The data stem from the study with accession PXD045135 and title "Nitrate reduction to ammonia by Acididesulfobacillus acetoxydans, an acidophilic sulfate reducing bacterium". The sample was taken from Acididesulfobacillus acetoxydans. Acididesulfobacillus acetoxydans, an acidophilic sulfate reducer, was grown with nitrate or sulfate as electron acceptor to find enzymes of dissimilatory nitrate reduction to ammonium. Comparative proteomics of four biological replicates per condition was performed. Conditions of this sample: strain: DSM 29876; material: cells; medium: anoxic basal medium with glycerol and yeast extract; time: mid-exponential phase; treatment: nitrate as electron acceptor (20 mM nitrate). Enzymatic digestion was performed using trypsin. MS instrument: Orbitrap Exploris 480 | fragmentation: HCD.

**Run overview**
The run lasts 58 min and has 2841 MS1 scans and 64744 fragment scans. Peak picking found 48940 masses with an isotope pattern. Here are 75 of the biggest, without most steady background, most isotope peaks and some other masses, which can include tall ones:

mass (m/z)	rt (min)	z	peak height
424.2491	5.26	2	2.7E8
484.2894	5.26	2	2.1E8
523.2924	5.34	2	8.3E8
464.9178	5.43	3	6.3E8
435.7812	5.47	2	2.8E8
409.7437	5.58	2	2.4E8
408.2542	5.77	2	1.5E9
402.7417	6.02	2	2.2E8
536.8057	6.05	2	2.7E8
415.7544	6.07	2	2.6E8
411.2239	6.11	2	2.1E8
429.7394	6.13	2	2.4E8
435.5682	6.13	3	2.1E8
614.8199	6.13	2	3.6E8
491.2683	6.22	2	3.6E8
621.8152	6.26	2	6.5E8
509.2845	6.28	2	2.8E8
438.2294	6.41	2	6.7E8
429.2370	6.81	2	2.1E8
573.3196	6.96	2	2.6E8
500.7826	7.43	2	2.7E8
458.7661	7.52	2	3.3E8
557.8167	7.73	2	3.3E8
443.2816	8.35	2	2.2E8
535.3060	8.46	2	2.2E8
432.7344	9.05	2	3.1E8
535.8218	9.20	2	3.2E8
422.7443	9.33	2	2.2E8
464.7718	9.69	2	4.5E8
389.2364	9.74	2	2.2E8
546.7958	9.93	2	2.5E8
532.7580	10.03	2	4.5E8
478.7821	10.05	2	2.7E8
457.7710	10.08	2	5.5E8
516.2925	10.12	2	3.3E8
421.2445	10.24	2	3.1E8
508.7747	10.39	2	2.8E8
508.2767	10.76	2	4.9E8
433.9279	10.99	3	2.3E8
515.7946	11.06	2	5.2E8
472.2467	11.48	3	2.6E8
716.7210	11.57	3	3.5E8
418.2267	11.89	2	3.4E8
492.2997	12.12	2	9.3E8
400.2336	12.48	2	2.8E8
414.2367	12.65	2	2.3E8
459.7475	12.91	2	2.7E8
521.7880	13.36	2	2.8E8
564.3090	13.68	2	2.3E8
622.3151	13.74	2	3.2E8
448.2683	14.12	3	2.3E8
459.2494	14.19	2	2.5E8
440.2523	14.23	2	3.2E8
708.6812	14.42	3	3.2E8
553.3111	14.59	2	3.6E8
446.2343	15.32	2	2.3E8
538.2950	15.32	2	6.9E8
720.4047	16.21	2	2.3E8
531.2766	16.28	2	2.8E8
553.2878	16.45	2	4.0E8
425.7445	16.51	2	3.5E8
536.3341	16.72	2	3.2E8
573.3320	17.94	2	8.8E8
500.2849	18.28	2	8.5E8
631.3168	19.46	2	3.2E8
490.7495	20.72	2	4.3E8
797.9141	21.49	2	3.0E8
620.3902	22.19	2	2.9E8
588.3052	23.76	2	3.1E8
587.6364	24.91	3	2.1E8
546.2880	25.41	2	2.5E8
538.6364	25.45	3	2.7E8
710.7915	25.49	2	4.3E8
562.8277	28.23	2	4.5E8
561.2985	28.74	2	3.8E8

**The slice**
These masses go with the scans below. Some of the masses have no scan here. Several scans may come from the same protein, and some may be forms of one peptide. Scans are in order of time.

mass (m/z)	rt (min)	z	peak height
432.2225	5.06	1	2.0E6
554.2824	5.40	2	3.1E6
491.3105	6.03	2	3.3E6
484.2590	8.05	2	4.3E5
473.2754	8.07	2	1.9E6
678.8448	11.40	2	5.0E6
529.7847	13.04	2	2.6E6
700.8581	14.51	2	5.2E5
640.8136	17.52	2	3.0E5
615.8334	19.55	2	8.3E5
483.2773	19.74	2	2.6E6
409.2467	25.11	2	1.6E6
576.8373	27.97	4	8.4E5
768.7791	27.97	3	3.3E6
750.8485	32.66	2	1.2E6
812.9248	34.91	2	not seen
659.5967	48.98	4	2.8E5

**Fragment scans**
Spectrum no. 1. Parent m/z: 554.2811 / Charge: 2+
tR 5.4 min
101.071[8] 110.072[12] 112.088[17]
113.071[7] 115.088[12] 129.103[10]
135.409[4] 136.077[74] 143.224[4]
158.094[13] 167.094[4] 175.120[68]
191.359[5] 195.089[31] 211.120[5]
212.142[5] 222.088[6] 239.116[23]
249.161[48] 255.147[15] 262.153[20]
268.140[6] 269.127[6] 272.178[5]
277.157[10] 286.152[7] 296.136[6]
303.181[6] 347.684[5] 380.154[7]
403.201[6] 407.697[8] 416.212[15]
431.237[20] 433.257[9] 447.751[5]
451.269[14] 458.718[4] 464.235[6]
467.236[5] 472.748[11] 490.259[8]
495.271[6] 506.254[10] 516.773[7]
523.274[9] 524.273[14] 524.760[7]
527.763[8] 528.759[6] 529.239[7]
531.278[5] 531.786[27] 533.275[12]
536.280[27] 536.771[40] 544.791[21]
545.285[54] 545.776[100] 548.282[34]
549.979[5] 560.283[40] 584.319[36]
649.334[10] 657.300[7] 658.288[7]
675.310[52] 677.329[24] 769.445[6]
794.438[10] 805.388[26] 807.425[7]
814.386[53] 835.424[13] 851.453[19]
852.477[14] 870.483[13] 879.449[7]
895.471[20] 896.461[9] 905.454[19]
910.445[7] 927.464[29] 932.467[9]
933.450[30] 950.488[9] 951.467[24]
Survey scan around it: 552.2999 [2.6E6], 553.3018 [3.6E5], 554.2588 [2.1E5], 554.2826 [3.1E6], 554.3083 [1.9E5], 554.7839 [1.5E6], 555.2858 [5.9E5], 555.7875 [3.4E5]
Annotated peaks: Q immonium = 101.071, R-NH3 immonium = 112.088, Y immonium = 136.077, y1-NH3 = 158.094, y1 = 175.120, a2 = 249.161, b2 = 277.157, y2-NH3 = 286.152, y2 = 303.181, b6++ = 403.201, y6-NH3++ = 407.697, y6++ = 416.212, y3 = 431.237, b3 = 433.257, b7-NH3++ = 458.718, y7-NH3++ = 464.235, b7++ = 467.236, y7++ = 472.748, internal RDEQ = 529.239, prec-H2O++ = 545.285, prec-NH3++ = 545.776, b4 = 548.282, y4 = 560.283, a5 = 649.334, y5-H2O = 657.300, y5-NH3 = 658.288, y5 = 675.310, b5 = 677.329, b6 = 805.388, y6-NH3 = 814.386, a7 = 905.454, y7-NH3 = 927.464, b7 = 933.450
Peptide call: YLRDEQQR (prob. 0.99)
Protein: histidine kinase (DEACI_0998, A0A8S0Y274)

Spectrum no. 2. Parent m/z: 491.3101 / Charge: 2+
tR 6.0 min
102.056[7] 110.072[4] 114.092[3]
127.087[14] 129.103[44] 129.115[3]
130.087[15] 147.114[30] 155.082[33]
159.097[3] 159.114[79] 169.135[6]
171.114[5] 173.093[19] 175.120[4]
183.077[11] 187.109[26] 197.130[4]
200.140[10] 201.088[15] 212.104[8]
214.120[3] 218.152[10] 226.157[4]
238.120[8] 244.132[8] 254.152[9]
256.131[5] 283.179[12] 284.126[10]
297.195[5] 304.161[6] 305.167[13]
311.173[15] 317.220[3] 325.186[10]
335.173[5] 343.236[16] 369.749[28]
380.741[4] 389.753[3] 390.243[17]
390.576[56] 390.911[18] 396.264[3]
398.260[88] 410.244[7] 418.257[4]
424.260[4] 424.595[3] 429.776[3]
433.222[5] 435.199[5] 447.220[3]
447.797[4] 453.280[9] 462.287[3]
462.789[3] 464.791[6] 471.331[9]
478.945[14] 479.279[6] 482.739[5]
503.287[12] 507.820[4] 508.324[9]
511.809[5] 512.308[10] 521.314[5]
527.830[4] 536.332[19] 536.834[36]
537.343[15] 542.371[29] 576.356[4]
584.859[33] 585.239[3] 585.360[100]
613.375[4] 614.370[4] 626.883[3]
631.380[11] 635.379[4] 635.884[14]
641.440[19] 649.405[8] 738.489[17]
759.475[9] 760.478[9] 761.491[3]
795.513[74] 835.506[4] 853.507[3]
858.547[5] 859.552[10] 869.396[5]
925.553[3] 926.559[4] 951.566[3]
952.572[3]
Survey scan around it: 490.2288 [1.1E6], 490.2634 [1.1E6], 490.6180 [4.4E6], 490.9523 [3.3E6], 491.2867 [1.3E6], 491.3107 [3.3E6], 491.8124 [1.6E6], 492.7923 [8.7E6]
Annotated peaks: y1-H2O = 129.103, y1-NH3 = 130.087, y1 = 147.114, a2 = 159.114, b2 = 187.109, b3 = 244.132, internal VGP = 254.152, internal AKP = 297.195, internal GPVA = 325.186, y3 = 343.236, y7++ = 369.749, internal PVAK = 396.264, y8++ = 398.260, b9++ = 418.257, y9++ = 447.797, y4 = 471.331, y5 = 542.371, y6 = 641.440, y7 = 738.489, y8 = 795.513, b9 = 835.506
Peptide call: SVGPVAKPVK (prob. 0.99)
Protein: Nitrate reductase (DEACI_1358, A0A8S0Y2E4)
Another precursor seems to contribute: EATPGGVVKKGEVAK, charge 3, m/z 490.62; its peaks: b2 = 201.088, y2 = 218.152, y3 = 317.220, y5 = 503.287, y6 = 631.380, y7 = 759.475, y8 = 858.547

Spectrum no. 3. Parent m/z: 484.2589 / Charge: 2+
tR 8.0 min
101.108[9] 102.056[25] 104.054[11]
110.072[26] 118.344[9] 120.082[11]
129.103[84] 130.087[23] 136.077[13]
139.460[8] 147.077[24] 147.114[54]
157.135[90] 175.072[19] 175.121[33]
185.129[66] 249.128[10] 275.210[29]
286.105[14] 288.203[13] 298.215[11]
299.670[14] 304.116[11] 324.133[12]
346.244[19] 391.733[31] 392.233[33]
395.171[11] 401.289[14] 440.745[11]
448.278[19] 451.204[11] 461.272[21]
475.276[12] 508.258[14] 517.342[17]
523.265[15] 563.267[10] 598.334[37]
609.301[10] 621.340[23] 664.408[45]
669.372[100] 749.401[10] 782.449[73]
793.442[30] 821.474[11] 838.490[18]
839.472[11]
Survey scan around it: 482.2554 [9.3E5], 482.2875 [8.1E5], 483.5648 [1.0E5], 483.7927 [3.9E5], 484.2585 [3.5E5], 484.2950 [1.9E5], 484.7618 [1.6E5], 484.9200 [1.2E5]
Annotated peaks: K immonium = 101.108, E immonium = 102.056, F immonium = 120.082, y1-H2O = 129.103, y1-NH3 = 130.087, a2 = 147.077, y1 = 147.114, b2 = 175.072, y2 = 275.210, b3-H2O = 286.105, b3 = 304.116, y7++ = 440.745, y4 = 517.342, y5 = 664.408
Peptide call: SSEFLEKK (prob. 0.99)
Protein: Nitrate reductase (DEACI_1358, A0A8S0Y2E4)

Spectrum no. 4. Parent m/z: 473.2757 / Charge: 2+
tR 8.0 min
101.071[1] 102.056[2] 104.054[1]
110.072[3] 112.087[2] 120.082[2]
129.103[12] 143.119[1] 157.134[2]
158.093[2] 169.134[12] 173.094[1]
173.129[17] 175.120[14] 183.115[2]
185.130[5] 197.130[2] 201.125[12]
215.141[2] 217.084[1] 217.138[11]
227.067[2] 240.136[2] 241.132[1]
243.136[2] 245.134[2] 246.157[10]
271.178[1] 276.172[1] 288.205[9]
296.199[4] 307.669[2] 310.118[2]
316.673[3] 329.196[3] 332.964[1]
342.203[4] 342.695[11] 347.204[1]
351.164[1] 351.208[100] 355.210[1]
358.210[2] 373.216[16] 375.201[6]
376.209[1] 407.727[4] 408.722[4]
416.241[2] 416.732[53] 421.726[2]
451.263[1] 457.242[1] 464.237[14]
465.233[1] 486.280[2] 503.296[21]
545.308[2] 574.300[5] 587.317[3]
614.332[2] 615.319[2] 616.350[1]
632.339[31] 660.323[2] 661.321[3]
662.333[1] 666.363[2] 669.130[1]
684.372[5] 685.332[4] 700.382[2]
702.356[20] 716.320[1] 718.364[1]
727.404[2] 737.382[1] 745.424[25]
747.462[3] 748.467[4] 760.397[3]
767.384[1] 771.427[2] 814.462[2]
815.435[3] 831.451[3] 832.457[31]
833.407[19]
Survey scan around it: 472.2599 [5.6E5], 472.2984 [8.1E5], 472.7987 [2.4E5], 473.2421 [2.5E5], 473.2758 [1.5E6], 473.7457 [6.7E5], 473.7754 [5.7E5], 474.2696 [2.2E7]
Annotated peaks: E immonium = 102.056, R-NH3 immonium = 112.087, y1-NH3 = 158.093, a2 = 173.129, y1 = 175.120, b2-H2O = 183.115, b2 = 201.125, internal LE-CO = 215.141, internal LE = 243.136, y2 = 246.157, b3-H2O = 296.199, y5-H2O++ = 307.669, y5++ = 316.673, y6++ = 373.216, y3 = 375.201, y7-H2O++ = 407.727, y7++ = 416.732, y4 = 503.296, y5-H2O = 614.332, y5-NH3 = 615.319, y5 = 632.339, y6 = 745.424, b7 = 771.427, y7-NH3 = 815.435, y7 = 832.457
Peptide call: ISLEKEAR (prob. 0.99)
Protein: histidine kinase (DEACI_0998, A0A8S0Y274)

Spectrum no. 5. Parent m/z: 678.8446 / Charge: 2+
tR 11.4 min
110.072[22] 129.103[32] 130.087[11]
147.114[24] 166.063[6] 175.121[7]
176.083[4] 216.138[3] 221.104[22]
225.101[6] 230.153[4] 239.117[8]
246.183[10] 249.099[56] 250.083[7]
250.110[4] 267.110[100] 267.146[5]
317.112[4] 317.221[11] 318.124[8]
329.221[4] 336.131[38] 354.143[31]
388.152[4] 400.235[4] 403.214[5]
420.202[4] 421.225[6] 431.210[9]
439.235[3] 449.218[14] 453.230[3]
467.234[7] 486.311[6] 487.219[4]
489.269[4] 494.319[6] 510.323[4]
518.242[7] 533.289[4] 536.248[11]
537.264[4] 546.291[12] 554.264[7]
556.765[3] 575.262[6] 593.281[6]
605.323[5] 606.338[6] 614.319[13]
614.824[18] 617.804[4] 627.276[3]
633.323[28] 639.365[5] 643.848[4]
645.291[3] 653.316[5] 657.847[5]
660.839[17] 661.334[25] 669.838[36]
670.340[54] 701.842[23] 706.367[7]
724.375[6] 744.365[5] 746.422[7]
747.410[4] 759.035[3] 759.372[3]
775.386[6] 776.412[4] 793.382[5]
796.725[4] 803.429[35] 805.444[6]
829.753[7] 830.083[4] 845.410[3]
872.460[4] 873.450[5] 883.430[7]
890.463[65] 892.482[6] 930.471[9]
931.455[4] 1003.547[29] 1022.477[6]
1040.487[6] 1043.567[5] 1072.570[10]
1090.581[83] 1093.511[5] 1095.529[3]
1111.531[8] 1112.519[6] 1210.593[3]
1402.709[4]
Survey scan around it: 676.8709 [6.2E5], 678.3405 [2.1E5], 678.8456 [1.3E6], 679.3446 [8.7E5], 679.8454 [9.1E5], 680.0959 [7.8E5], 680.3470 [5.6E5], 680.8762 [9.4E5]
Annotated peaks: H immonium = 110.072, y1-H2O = 129.103, y1-NH3 = 130.087, y1 = 147.114, internal HS = 225.101, a2 = 239.117, y2 = 246.183, b2-H2O = 249.099, b2 = 267.110, internal SGGD = 317.112, y3 = 317.221, b3-H2O = 336.131, b3 = 354.143, b4-H2O = 449.218, y5 = 489.269, b5-H2O = 536.248, y6 = 546.291, b5 = 554.264, y13-H2O++ = 605.323, y13++ = 614.319, y13++ iso1 = 614.824, y7 = 633.323, prec-H2O++ = 669.838, prec-H2O++ iso1 = 670.340, b8-H2O = 793.382, y9 = 803.429, y10-H2O = 872.460, y10 = 890.463, y11 = 1003.547, y12-H2O = 1072.570, y12 = 1090.581
Peptide call: EHSLSGLSGGDAVK (prob. 0.99)
Protein: L-serine dehydratase (DEACI_0848, A0A8S0VY86)

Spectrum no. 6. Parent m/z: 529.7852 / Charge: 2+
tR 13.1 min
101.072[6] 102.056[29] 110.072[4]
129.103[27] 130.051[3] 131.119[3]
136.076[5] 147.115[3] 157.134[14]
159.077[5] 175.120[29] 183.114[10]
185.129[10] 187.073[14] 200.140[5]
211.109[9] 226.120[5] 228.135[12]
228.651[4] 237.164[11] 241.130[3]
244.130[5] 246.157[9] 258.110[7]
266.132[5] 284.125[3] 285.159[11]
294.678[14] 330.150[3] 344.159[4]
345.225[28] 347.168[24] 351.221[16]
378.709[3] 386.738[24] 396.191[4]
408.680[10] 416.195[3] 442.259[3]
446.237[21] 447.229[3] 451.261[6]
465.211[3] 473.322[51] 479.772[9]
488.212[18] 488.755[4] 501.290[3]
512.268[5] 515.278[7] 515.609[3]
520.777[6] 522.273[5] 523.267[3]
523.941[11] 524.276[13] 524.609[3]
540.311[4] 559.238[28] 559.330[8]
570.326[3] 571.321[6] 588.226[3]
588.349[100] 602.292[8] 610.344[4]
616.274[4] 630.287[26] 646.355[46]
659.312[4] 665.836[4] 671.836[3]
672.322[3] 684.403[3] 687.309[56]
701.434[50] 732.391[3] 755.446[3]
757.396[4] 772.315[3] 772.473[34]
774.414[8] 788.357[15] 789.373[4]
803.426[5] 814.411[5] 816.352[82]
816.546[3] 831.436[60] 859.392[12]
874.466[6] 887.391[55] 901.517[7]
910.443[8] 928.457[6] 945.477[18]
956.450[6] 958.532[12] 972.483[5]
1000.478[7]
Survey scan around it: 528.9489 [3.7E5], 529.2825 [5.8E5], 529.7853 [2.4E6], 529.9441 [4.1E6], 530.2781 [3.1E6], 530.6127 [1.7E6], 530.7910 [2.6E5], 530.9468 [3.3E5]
Annotated peaks: Q immonium = 101.072, y1 = 175.120, a2 = 200.140, b2-NH3 = 211.109, b2 = 228.135, b3 = 285.159, y3 = 347.168, y7-H2O++ = 378.709, b4-NH3 = 396.191, y4 = 446.237, prec-H2O++ = 520.777, y5 = 559.330, y6 = 646.355, y7-NH3 = 757.396, y7 = 774.414, y8-NH3 = 814.411, y8 = 831.436, y9-NH3 = 928.457, y9 = 945.477
Peptide call: LNGQSLVGDR (prob. 0.99)
Protein: L-serine dehydratase (DEACI_0848, A0A8S0VY86)
Another precursor seems to contribute: TRDDAAGEALDKVAR, charge 3, m/z 529.94; its peaks: y2 = 246.157, y3 = 345.225, y4 = 473.322, b4 = 488.212, y5 = 588.349, b6 = 630.287, b7 = 687.309, y6 = 701.434, y7 = 772.473, b8 = 816.352, b9 = 887.391, y8 = 901.517, y9 = 958.532, b10 = 1000.478

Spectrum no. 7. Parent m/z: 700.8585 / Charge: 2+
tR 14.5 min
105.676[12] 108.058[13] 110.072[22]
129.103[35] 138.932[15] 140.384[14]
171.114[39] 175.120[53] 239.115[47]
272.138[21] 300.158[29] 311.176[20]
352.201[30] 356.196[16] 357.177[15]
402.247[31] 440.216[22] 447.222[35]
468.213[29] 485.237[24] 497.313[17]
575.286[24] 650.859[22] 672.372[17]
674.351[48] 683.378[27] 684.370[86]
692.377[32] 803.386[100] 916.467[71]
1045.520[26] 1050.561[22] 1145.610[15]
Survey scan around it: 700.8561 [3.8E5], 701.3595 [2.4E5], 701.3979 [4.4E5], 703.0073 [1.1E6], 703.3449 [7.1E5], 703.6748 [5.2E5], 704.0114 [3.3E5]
Annotated peaks: y1-H2O = 129.103, b2 = 171.114, b4 = 356.196, internal NEI = 357.177, y5 = 447.222, b5-NH3 = 468.213, b5 = 485.237, y6 = 575.286, y7 = 674.351, y8 = 803.386, y9 = 916.467, y10 = 1045.520
Peptide call: LGANEIEVQGGDAK (prob. 0.99)
Protein: N-acetylglucosamine-6-phosphate deacetylase (DEACI_1404, A0A8S0WX56)

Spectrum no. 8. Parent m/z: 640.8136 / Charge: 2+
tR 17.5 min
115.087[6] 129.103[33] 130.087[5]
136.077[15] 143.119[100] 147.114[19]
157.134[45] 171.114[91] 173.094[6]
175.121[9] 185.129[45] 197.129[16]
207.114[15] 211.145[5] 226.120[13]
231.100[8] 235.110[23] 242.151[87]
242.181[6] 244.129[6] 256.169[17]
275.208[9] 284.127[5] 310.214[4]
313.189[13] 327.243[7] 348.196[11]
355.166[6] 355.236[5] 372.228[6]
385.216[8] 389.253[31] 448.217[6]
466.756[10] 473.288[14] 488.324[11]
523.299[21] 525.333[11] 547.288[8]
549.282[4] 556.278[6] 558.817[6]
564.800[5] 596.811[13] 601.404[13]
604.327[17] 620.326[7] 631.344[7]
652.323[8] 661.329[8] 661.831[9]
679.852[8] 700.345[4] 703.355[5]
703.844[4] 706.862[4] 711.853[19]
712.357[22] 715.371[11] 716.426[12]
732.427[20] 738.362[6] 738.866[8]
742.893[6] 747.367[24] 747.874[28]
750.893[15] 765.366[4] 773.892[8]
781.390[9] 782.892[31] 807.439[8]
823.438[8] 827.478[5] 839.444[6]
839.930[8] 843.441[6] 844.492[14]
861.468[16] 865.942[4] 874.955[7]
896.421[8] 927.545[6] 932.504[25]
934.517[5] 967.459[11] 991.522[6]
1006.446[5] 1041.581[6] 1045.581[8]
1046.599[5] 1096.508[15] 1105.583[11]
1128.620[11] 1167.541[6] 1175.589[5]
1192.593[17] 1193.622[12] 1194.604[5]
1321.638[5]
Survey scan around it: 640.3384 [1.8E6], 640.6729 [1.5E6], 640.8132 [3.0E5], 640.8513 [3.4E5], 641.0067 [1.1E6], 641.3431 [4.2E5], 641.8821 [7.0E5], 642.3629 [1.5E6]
Annotated peaks: a2 = 157.134, y1 = 175.121, b2 = 185.129, b4 = 385.216, y4 = 448.217, y5 = 547.288, y7 = 781.390, y8 = 896.421, y9 = 967.459, y10 = 1096.508, y11 = 1167.541
Peptide call: IAEADSFVGTDR (prob. 0.90)
Protein: N-acetylglucosamine-6-phosphate deacetylase (DEACI_1404, A0A8S0WX56)
Another precursor seems to contribute: GLALAATESNM(+15.99)QDLVNKK, charge 3, m/z 640.34; its peaks: y1 = 147.114, b2 = 171.114, b3 = 242.151, y2 = 275.208, b4 = 355.236, y3 = 389.253, y4 = 488.324, y9 = 1105.583

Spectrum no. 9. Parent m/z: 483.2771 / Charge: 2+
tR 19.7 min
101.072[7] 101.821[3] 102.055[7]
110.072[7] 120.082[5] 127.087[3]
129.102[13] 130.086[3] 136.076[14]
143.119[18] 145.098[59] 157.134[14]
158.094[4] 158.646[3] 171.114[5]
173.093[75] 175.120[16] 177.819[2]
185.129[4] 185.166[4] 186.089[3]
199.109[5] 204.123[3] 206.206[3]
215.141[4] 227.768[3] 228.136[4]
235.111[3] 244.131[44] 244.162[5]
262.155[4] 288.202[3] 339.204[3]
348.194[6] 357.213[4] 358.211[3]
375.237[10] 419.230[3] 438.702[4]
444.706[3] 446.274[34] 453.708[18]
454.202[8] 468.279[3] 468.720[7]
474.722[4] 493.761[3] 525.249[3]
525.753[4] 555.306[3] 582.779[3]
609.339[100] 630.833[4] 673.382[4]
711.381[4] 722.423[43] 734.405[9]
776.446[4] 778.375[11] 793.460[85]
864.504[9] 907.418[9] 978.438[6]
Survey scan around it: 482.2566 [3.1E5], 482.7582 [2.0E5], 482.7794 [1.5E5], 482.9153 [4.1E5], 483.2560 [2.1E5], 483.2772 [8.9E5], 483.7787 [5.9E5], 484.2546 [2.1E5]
Annotated peaks: Y immonium = 136.076, a2 = 145.098, internal AL-CO = 157.134, y1-NH3 = 158.094, b2 = 173.093, y1 = 175.120, internal AL = 185.129, b3 = 244.131, y2 = 262.155, b4-H2O = 339.204, internal ALY = 348.194, b4 = 357.213, y3-NH3 = 358.211, y3 = 375.237, internal AALY = 419.230, y4 = 446.274, y5 = 609.339, y6 = 722.423, y7 = 793.460, y8 = 864.504
Peptide call: TAALYALSR (prob. 0.99)
Protein: histidine kinase (DEACI_0998, A0A8S0Y274)

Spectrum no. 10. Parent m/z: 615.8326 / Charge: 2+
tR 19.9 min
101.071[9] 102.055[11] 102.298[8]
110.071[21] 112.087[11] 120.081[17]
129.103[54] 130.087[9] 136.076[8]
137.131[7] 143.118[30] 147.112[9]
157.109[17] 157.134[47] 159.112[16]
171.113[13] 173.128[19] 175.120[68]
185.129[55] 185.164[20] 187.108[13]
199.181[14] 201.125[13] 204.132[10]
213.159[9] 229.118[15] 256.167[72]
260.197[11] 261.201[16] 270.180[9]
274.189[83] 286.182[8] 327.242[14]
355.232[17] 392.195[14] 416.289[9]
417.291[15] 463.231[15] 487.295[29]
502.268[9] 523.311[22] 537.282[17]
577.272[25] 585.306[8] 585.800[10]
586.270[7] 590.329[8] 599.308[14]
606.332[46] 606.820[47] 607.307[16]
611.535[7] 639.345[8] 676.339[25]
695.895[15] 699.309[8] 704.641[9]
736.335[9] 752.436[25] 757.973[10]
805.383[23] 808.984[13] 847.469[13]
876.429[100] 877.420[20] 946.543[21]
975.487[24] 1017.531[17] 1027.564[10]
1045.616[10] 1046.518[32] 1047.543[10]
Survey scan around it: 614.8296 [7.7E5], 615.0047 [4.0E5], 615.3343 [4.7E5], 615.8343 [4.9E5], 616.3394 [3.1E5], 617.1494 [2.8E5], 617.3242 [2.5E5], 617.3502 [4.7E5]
Annotated peaks: E immonium = 102.055, y1-H2O = 129.103, y1-NH3 = 130.087, y1 = 147.112, a2 = 157.134, b2 = 185.129, y2-NH3 = 187.108, y2 = 204.132, b3 = 256.167, b4 = 355.232, y4 = 392.195, y5 = 463.231, y6 = 577.272, prec-H2O++ = 606.820, prec-NH3++ = 607.307, y7 = 676.339, y8 = 805.383, y9 = 876.429, y10 = 975.487, y11 = 1046.518
Peptide call: ALAVAEVNAGMGK (prob. 0.99)
Protein: L-serine dehydratase (DEACI_0848, A0A8S0VY86)

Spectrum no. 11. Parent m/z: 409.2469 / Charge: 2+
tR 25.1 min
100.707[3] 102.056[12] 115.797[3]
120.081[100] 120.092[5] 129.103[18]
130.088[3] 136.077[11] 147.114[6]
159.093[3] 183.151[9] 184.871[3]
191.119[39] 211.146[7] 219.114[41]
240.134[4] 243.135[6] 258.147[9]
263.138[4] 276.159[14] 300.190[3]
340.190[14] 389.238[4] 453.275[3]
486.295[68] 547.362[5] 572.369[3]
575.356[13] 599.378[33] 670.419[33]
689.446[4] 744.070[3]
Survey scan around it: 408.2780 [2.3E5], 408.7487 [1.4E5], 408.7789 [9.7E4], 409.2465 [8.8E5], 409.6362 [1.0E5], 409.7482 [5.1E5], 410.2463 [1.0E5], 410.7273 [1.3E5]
Annotated peaks: E immonium = 102.056, F immonium = 120.081, y1-H2O = 129.103, y1-NH3 = 130.088, y1 = 147.114, internal LP-CO = 183.151, a2 = 191.119, internal LP = 211.146, b2 = 219.114, internal LE = 243.135, y2-H2O = 258.147, y2 = 276.159, y5++ = 300.190, internal PLE = 340.190, y3 = 389.238, internal LPLE = 453.275, y4 = 486.295, y5 = 599.378, y6 = 670.419
Peptide call: FALPLEK (prob. 0.99)
Protein: histidine kinase (DEACI_0998, A0A8S0Y274)

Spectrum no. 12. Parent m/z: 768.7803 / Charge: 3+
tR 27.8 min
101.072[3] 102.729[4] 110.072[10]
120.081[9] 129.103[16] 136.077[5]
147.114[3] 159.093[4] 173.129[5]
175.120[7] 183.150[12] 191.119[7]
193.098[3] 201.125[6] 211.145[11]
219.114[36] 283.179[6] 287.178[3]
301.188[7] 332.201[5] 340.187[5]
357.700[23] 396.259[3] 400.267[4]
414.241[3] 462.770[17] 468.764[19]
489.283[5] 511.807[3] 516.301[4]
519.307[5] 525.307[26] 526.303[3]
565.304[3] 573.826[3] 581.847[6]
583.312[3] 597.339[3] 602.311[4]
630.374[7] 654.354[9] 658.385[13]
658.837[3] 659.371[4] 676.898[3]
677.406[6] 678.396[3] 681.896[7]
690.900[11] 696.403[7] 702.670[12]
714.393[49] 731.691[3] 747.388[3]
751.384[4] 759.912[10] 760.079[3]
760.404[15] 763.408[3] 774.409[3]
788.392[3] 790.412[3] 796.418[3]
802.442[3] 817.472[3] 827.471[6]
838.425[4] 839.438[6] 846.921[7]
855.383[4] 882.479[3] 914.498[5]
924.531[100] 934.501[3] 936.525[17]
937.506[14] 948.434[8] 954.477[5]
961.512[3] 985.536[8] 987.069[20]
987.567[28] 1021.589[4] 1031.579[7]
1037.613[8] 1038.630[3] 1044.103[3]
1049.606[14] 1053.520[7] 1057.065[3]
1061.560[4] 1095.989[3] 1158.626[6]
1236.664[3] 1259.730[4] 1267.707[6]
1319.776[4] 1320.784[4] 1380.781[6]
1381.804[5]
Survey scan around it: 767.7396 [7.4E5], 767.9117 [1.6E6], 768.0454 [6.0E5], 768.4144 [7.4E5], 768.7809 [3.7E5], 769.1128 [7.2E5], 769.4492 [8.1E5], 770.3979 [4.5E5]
Annotated peaks: Q immonium = 101.072, F immonium = 120.081, y1 = 175.120, internal LP-CO = 183.150, a2 = 191.119, internal LP = 211.145, b2 = 219.114, internal PGK = 283.179, b3 = 332.201, internal PLE = 340.187, y7++ = 357.700, internal PGKI = 396.259, y8++ = 414.241, y9++ = 462.770, y5 = 489.283, y10++ = 519.307, internal PLEKD = 583.312, b13-H2O++ = 681.896, b13++ = 690.900, y7 = 714.393, y16++ = 817.472, y8 = 827.471, b8 = 914.498, y9 = 924.531, b9 = 985.536, y19++ = 987.069, y19++ iso1 = 987.567, b20-NH3++ = 1021.589, y10 = 1037.613, b12 = 1267.707, y13 = 1319.776, y13 iso1 = 1320.784, b13 = 1380.781
Peptide call: FALPLEKDAPGKIPLPQGVSAR (prob. 0.99)
Protein: histidine kinase (DEACI_0998, A0A8S0Y274)

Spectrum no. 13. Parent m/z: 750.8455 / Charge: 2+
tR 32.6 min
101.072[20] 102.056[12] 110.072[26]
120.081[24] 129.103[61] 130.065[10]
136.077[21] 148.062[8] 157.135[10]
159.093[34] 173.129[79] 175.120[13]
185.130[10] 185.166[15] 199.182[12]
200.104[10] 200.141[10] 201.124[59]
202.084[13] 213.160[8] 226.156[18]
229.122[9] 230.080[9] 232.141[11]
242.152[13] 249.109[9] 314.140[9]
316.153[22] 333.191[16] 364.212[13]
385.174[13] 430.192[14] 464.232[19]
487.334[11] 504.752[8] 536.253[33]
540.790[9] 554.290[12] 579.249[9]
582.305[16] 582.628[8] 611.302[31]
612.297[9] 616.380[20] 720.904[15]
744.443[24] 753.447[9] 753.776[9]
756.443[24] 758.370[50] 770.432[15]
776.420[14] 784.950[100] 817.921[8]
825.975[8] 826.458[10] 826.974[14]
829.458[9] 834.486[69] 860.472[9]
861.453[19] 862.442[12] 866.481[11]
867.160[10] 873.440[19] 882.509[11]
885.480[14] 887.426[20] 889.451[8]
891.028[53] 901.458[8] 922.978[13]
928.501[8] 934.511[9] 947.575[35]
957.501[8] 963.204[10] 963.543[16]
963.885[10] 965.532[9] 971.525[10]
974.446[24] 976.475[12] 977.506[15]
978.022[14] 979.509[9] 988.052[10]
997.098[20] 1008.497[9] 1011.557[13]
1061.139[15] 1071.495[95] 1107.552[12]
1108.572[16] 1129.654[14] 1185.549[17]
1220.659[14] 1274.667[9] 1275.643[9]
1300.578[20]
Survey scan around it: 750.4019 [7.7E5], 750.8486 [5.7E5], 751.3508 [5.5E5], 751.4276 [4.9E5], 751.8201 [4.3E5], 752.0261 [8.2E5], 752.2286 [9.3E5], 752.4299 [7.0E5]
Annotated peaks: E immonium = 102.056, F immonium = 120.081, a2 = 173.129, y1 = 175.120, b2 = 201.124, y2 = 232.141, b3 = 316.153, y3 = 333.191, b4 = 430.192, y4 = 464.232, y9++ = 536.253, y5 = 611.302, y6 = 758.370, y7 = 887.426, y8 = 974.446, y9 = 1071.495, y10 = 1185.549, y11 = 1300.578
Peptide call: SLDNPSEFFMTGR (prob. 0.99)
Protein: DNA repair protein RadA (DEACI_0693, A0A8S0WLK2)

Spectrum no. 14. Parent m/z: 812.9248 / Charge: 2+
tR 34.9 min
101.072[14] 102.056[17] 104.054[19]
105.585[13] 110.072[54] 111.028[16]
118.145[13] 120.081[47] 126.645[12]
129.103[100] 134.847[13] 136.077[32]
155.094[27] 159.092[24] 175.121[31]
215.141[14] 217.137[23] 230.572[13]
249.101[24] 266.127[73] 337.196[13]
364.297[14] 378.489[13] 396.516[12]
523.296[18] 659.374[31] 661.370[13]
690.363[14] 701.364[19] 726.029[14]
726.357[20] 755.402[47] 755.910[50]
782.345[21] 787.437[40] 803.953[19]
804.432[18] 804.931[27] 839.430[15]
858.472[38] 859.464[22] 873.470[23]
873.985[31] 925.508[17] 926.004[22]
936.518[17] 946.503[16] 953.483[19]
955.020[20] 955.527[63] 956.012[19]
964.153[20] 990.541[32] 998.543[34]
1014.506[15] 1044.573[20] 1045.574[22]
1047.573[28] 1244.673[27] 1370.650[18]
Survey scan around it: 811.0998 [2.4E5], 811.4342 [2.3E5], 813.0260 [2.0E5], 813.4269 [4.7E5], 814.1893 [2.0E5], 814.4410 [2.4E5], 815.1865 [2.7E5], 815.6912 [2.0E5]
Annotated peaks: E immonium = 102.056, F immonium = 120.081, Y immonium = 136.077, y1 = 175.121, b2 = 215.141, y5 = 661.370, y8 = 946.503
Peptide call: TIYVSDGDLPIFER (prob. 0.30)
Protein: EXLDI protein (DEACI_1024, A0A8S0WWL7), if the peptide is right

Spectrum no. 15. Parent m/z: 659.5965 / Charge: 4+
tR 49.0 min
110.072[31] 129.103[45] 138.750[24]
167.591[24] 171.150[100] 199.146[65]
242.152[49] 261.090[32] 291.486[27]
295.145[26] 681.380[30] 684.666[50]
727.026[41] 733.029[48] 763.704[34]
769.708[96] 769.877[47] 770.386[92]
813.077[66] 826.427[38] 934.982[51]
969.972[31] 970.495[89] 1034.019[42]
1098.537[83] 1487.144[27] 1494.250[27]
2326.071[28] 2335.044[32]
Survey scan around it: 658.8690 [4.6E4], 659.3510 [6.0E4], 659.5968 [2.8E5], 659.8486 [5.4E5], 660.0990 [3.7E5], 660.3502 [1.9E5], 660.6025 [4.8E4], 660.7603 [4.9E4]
Annotated peaks: a2 = 171.150, b2 = 199.146, y12++ = 769.877, y20+++ = 813.077, y13++ = 826.427, y16++ = 969.972, y17++ = 1034.019, y18++ = 1098.537
Peptide call: VVLQEQASELEKTAEELFERMR (prob. 0.90)
Protein: L-serine dehydratase (DEACI_0848, A0A8S0VY86)

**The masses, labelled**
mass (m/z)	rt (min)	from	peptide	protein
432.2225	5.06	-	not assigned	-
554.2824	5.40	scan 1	YLRDEQQR	histidine kinase (A0A8S0Y274)
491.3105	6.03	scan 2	SVGPVAKPVK	Nitrate reductase (A0A8S0Y2E4)
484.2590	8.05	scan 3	SSEFLEKK	Nitrate reductase (A0A8S0Y2E4)
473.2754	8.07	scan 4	ISLEKEAR	histidine kinase (A0A8S0Y274)
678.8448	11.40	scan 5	EHSLSGLSGGDAVK	L-serine dehydratase (A0A8S0VY86)
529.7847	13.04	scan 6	LNGQSLVGDR	L-serine dehydratase (A0A8S0VY86)
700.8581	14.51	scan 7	LGANEIEVQGGDAK	N-acetylglucosamine-6-phosphate deacetylase (A0A8S0WX56)
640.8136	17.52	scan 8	IAEADSFVGTDR	N-acetylglucosamine-6-phosphate deacetylase (A0A8S0WX56)
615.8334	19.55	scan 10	ALAVAEVNAGMGK	L-serine dehydratase (A0A8S0VY86)
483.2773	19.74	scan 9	TAALYALSR	histidine kinase (A0A8S0Y274)
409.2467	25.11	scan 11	FALPLEK	histidine kinase (A0A8S0Y274)
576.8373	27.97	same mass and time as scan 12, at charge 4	FALPLEKDAPGKIPLPQGVSAR	histidine kinase (A0A8S0Y274)
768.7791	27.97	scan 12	FALPLEKDAPGKIPLPQGVSAR	histidine kinase (A0A8S0Y274)
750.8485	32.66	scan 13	SLDNPSEFFMTGR	DNA repair protein RadA (A0A8S0WLK2)
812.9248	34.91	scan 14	TIYVSDGDLPIFER (only a guess)	EXLDI protein (A0A8S0WWL7), if the peptide is right
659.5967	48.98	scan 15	VVLQEQASELEKTAEELFERMR	L-serine dehydratase (A0A8S0VY86)

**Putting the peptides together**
- Scans 1, 4, 9, 11 and 12: 5 peptides of histidine kinase (DEACI_0998, A0A8S0Y274). These scans cover residues 509-517, 625-632, 648-655 and 881-902 of its 905 residues.
- Scans 2 and 3: 2 peptides of Nitrate reductase (DEACI_1358, A0A8S0Y2E4). These scans cover residues 36-43 and 223-232 of its 242 residues.
- Scans 5, 6, 10 and 15: 4 peptides of L-serine dehydratase (DEACI_0848, A0A8S0VY86). These scans cover residues 21-42, 60-73, 79-88 and 96-108 of its 287 residues.
- Scans 7 and 8: 2 peptides of N-acetylglucosamine-6-phosphate deacetylase (DEACI_1404, A0A8S0WX56). These scans cover residues 32-43 and 286-299 of its 389 residues.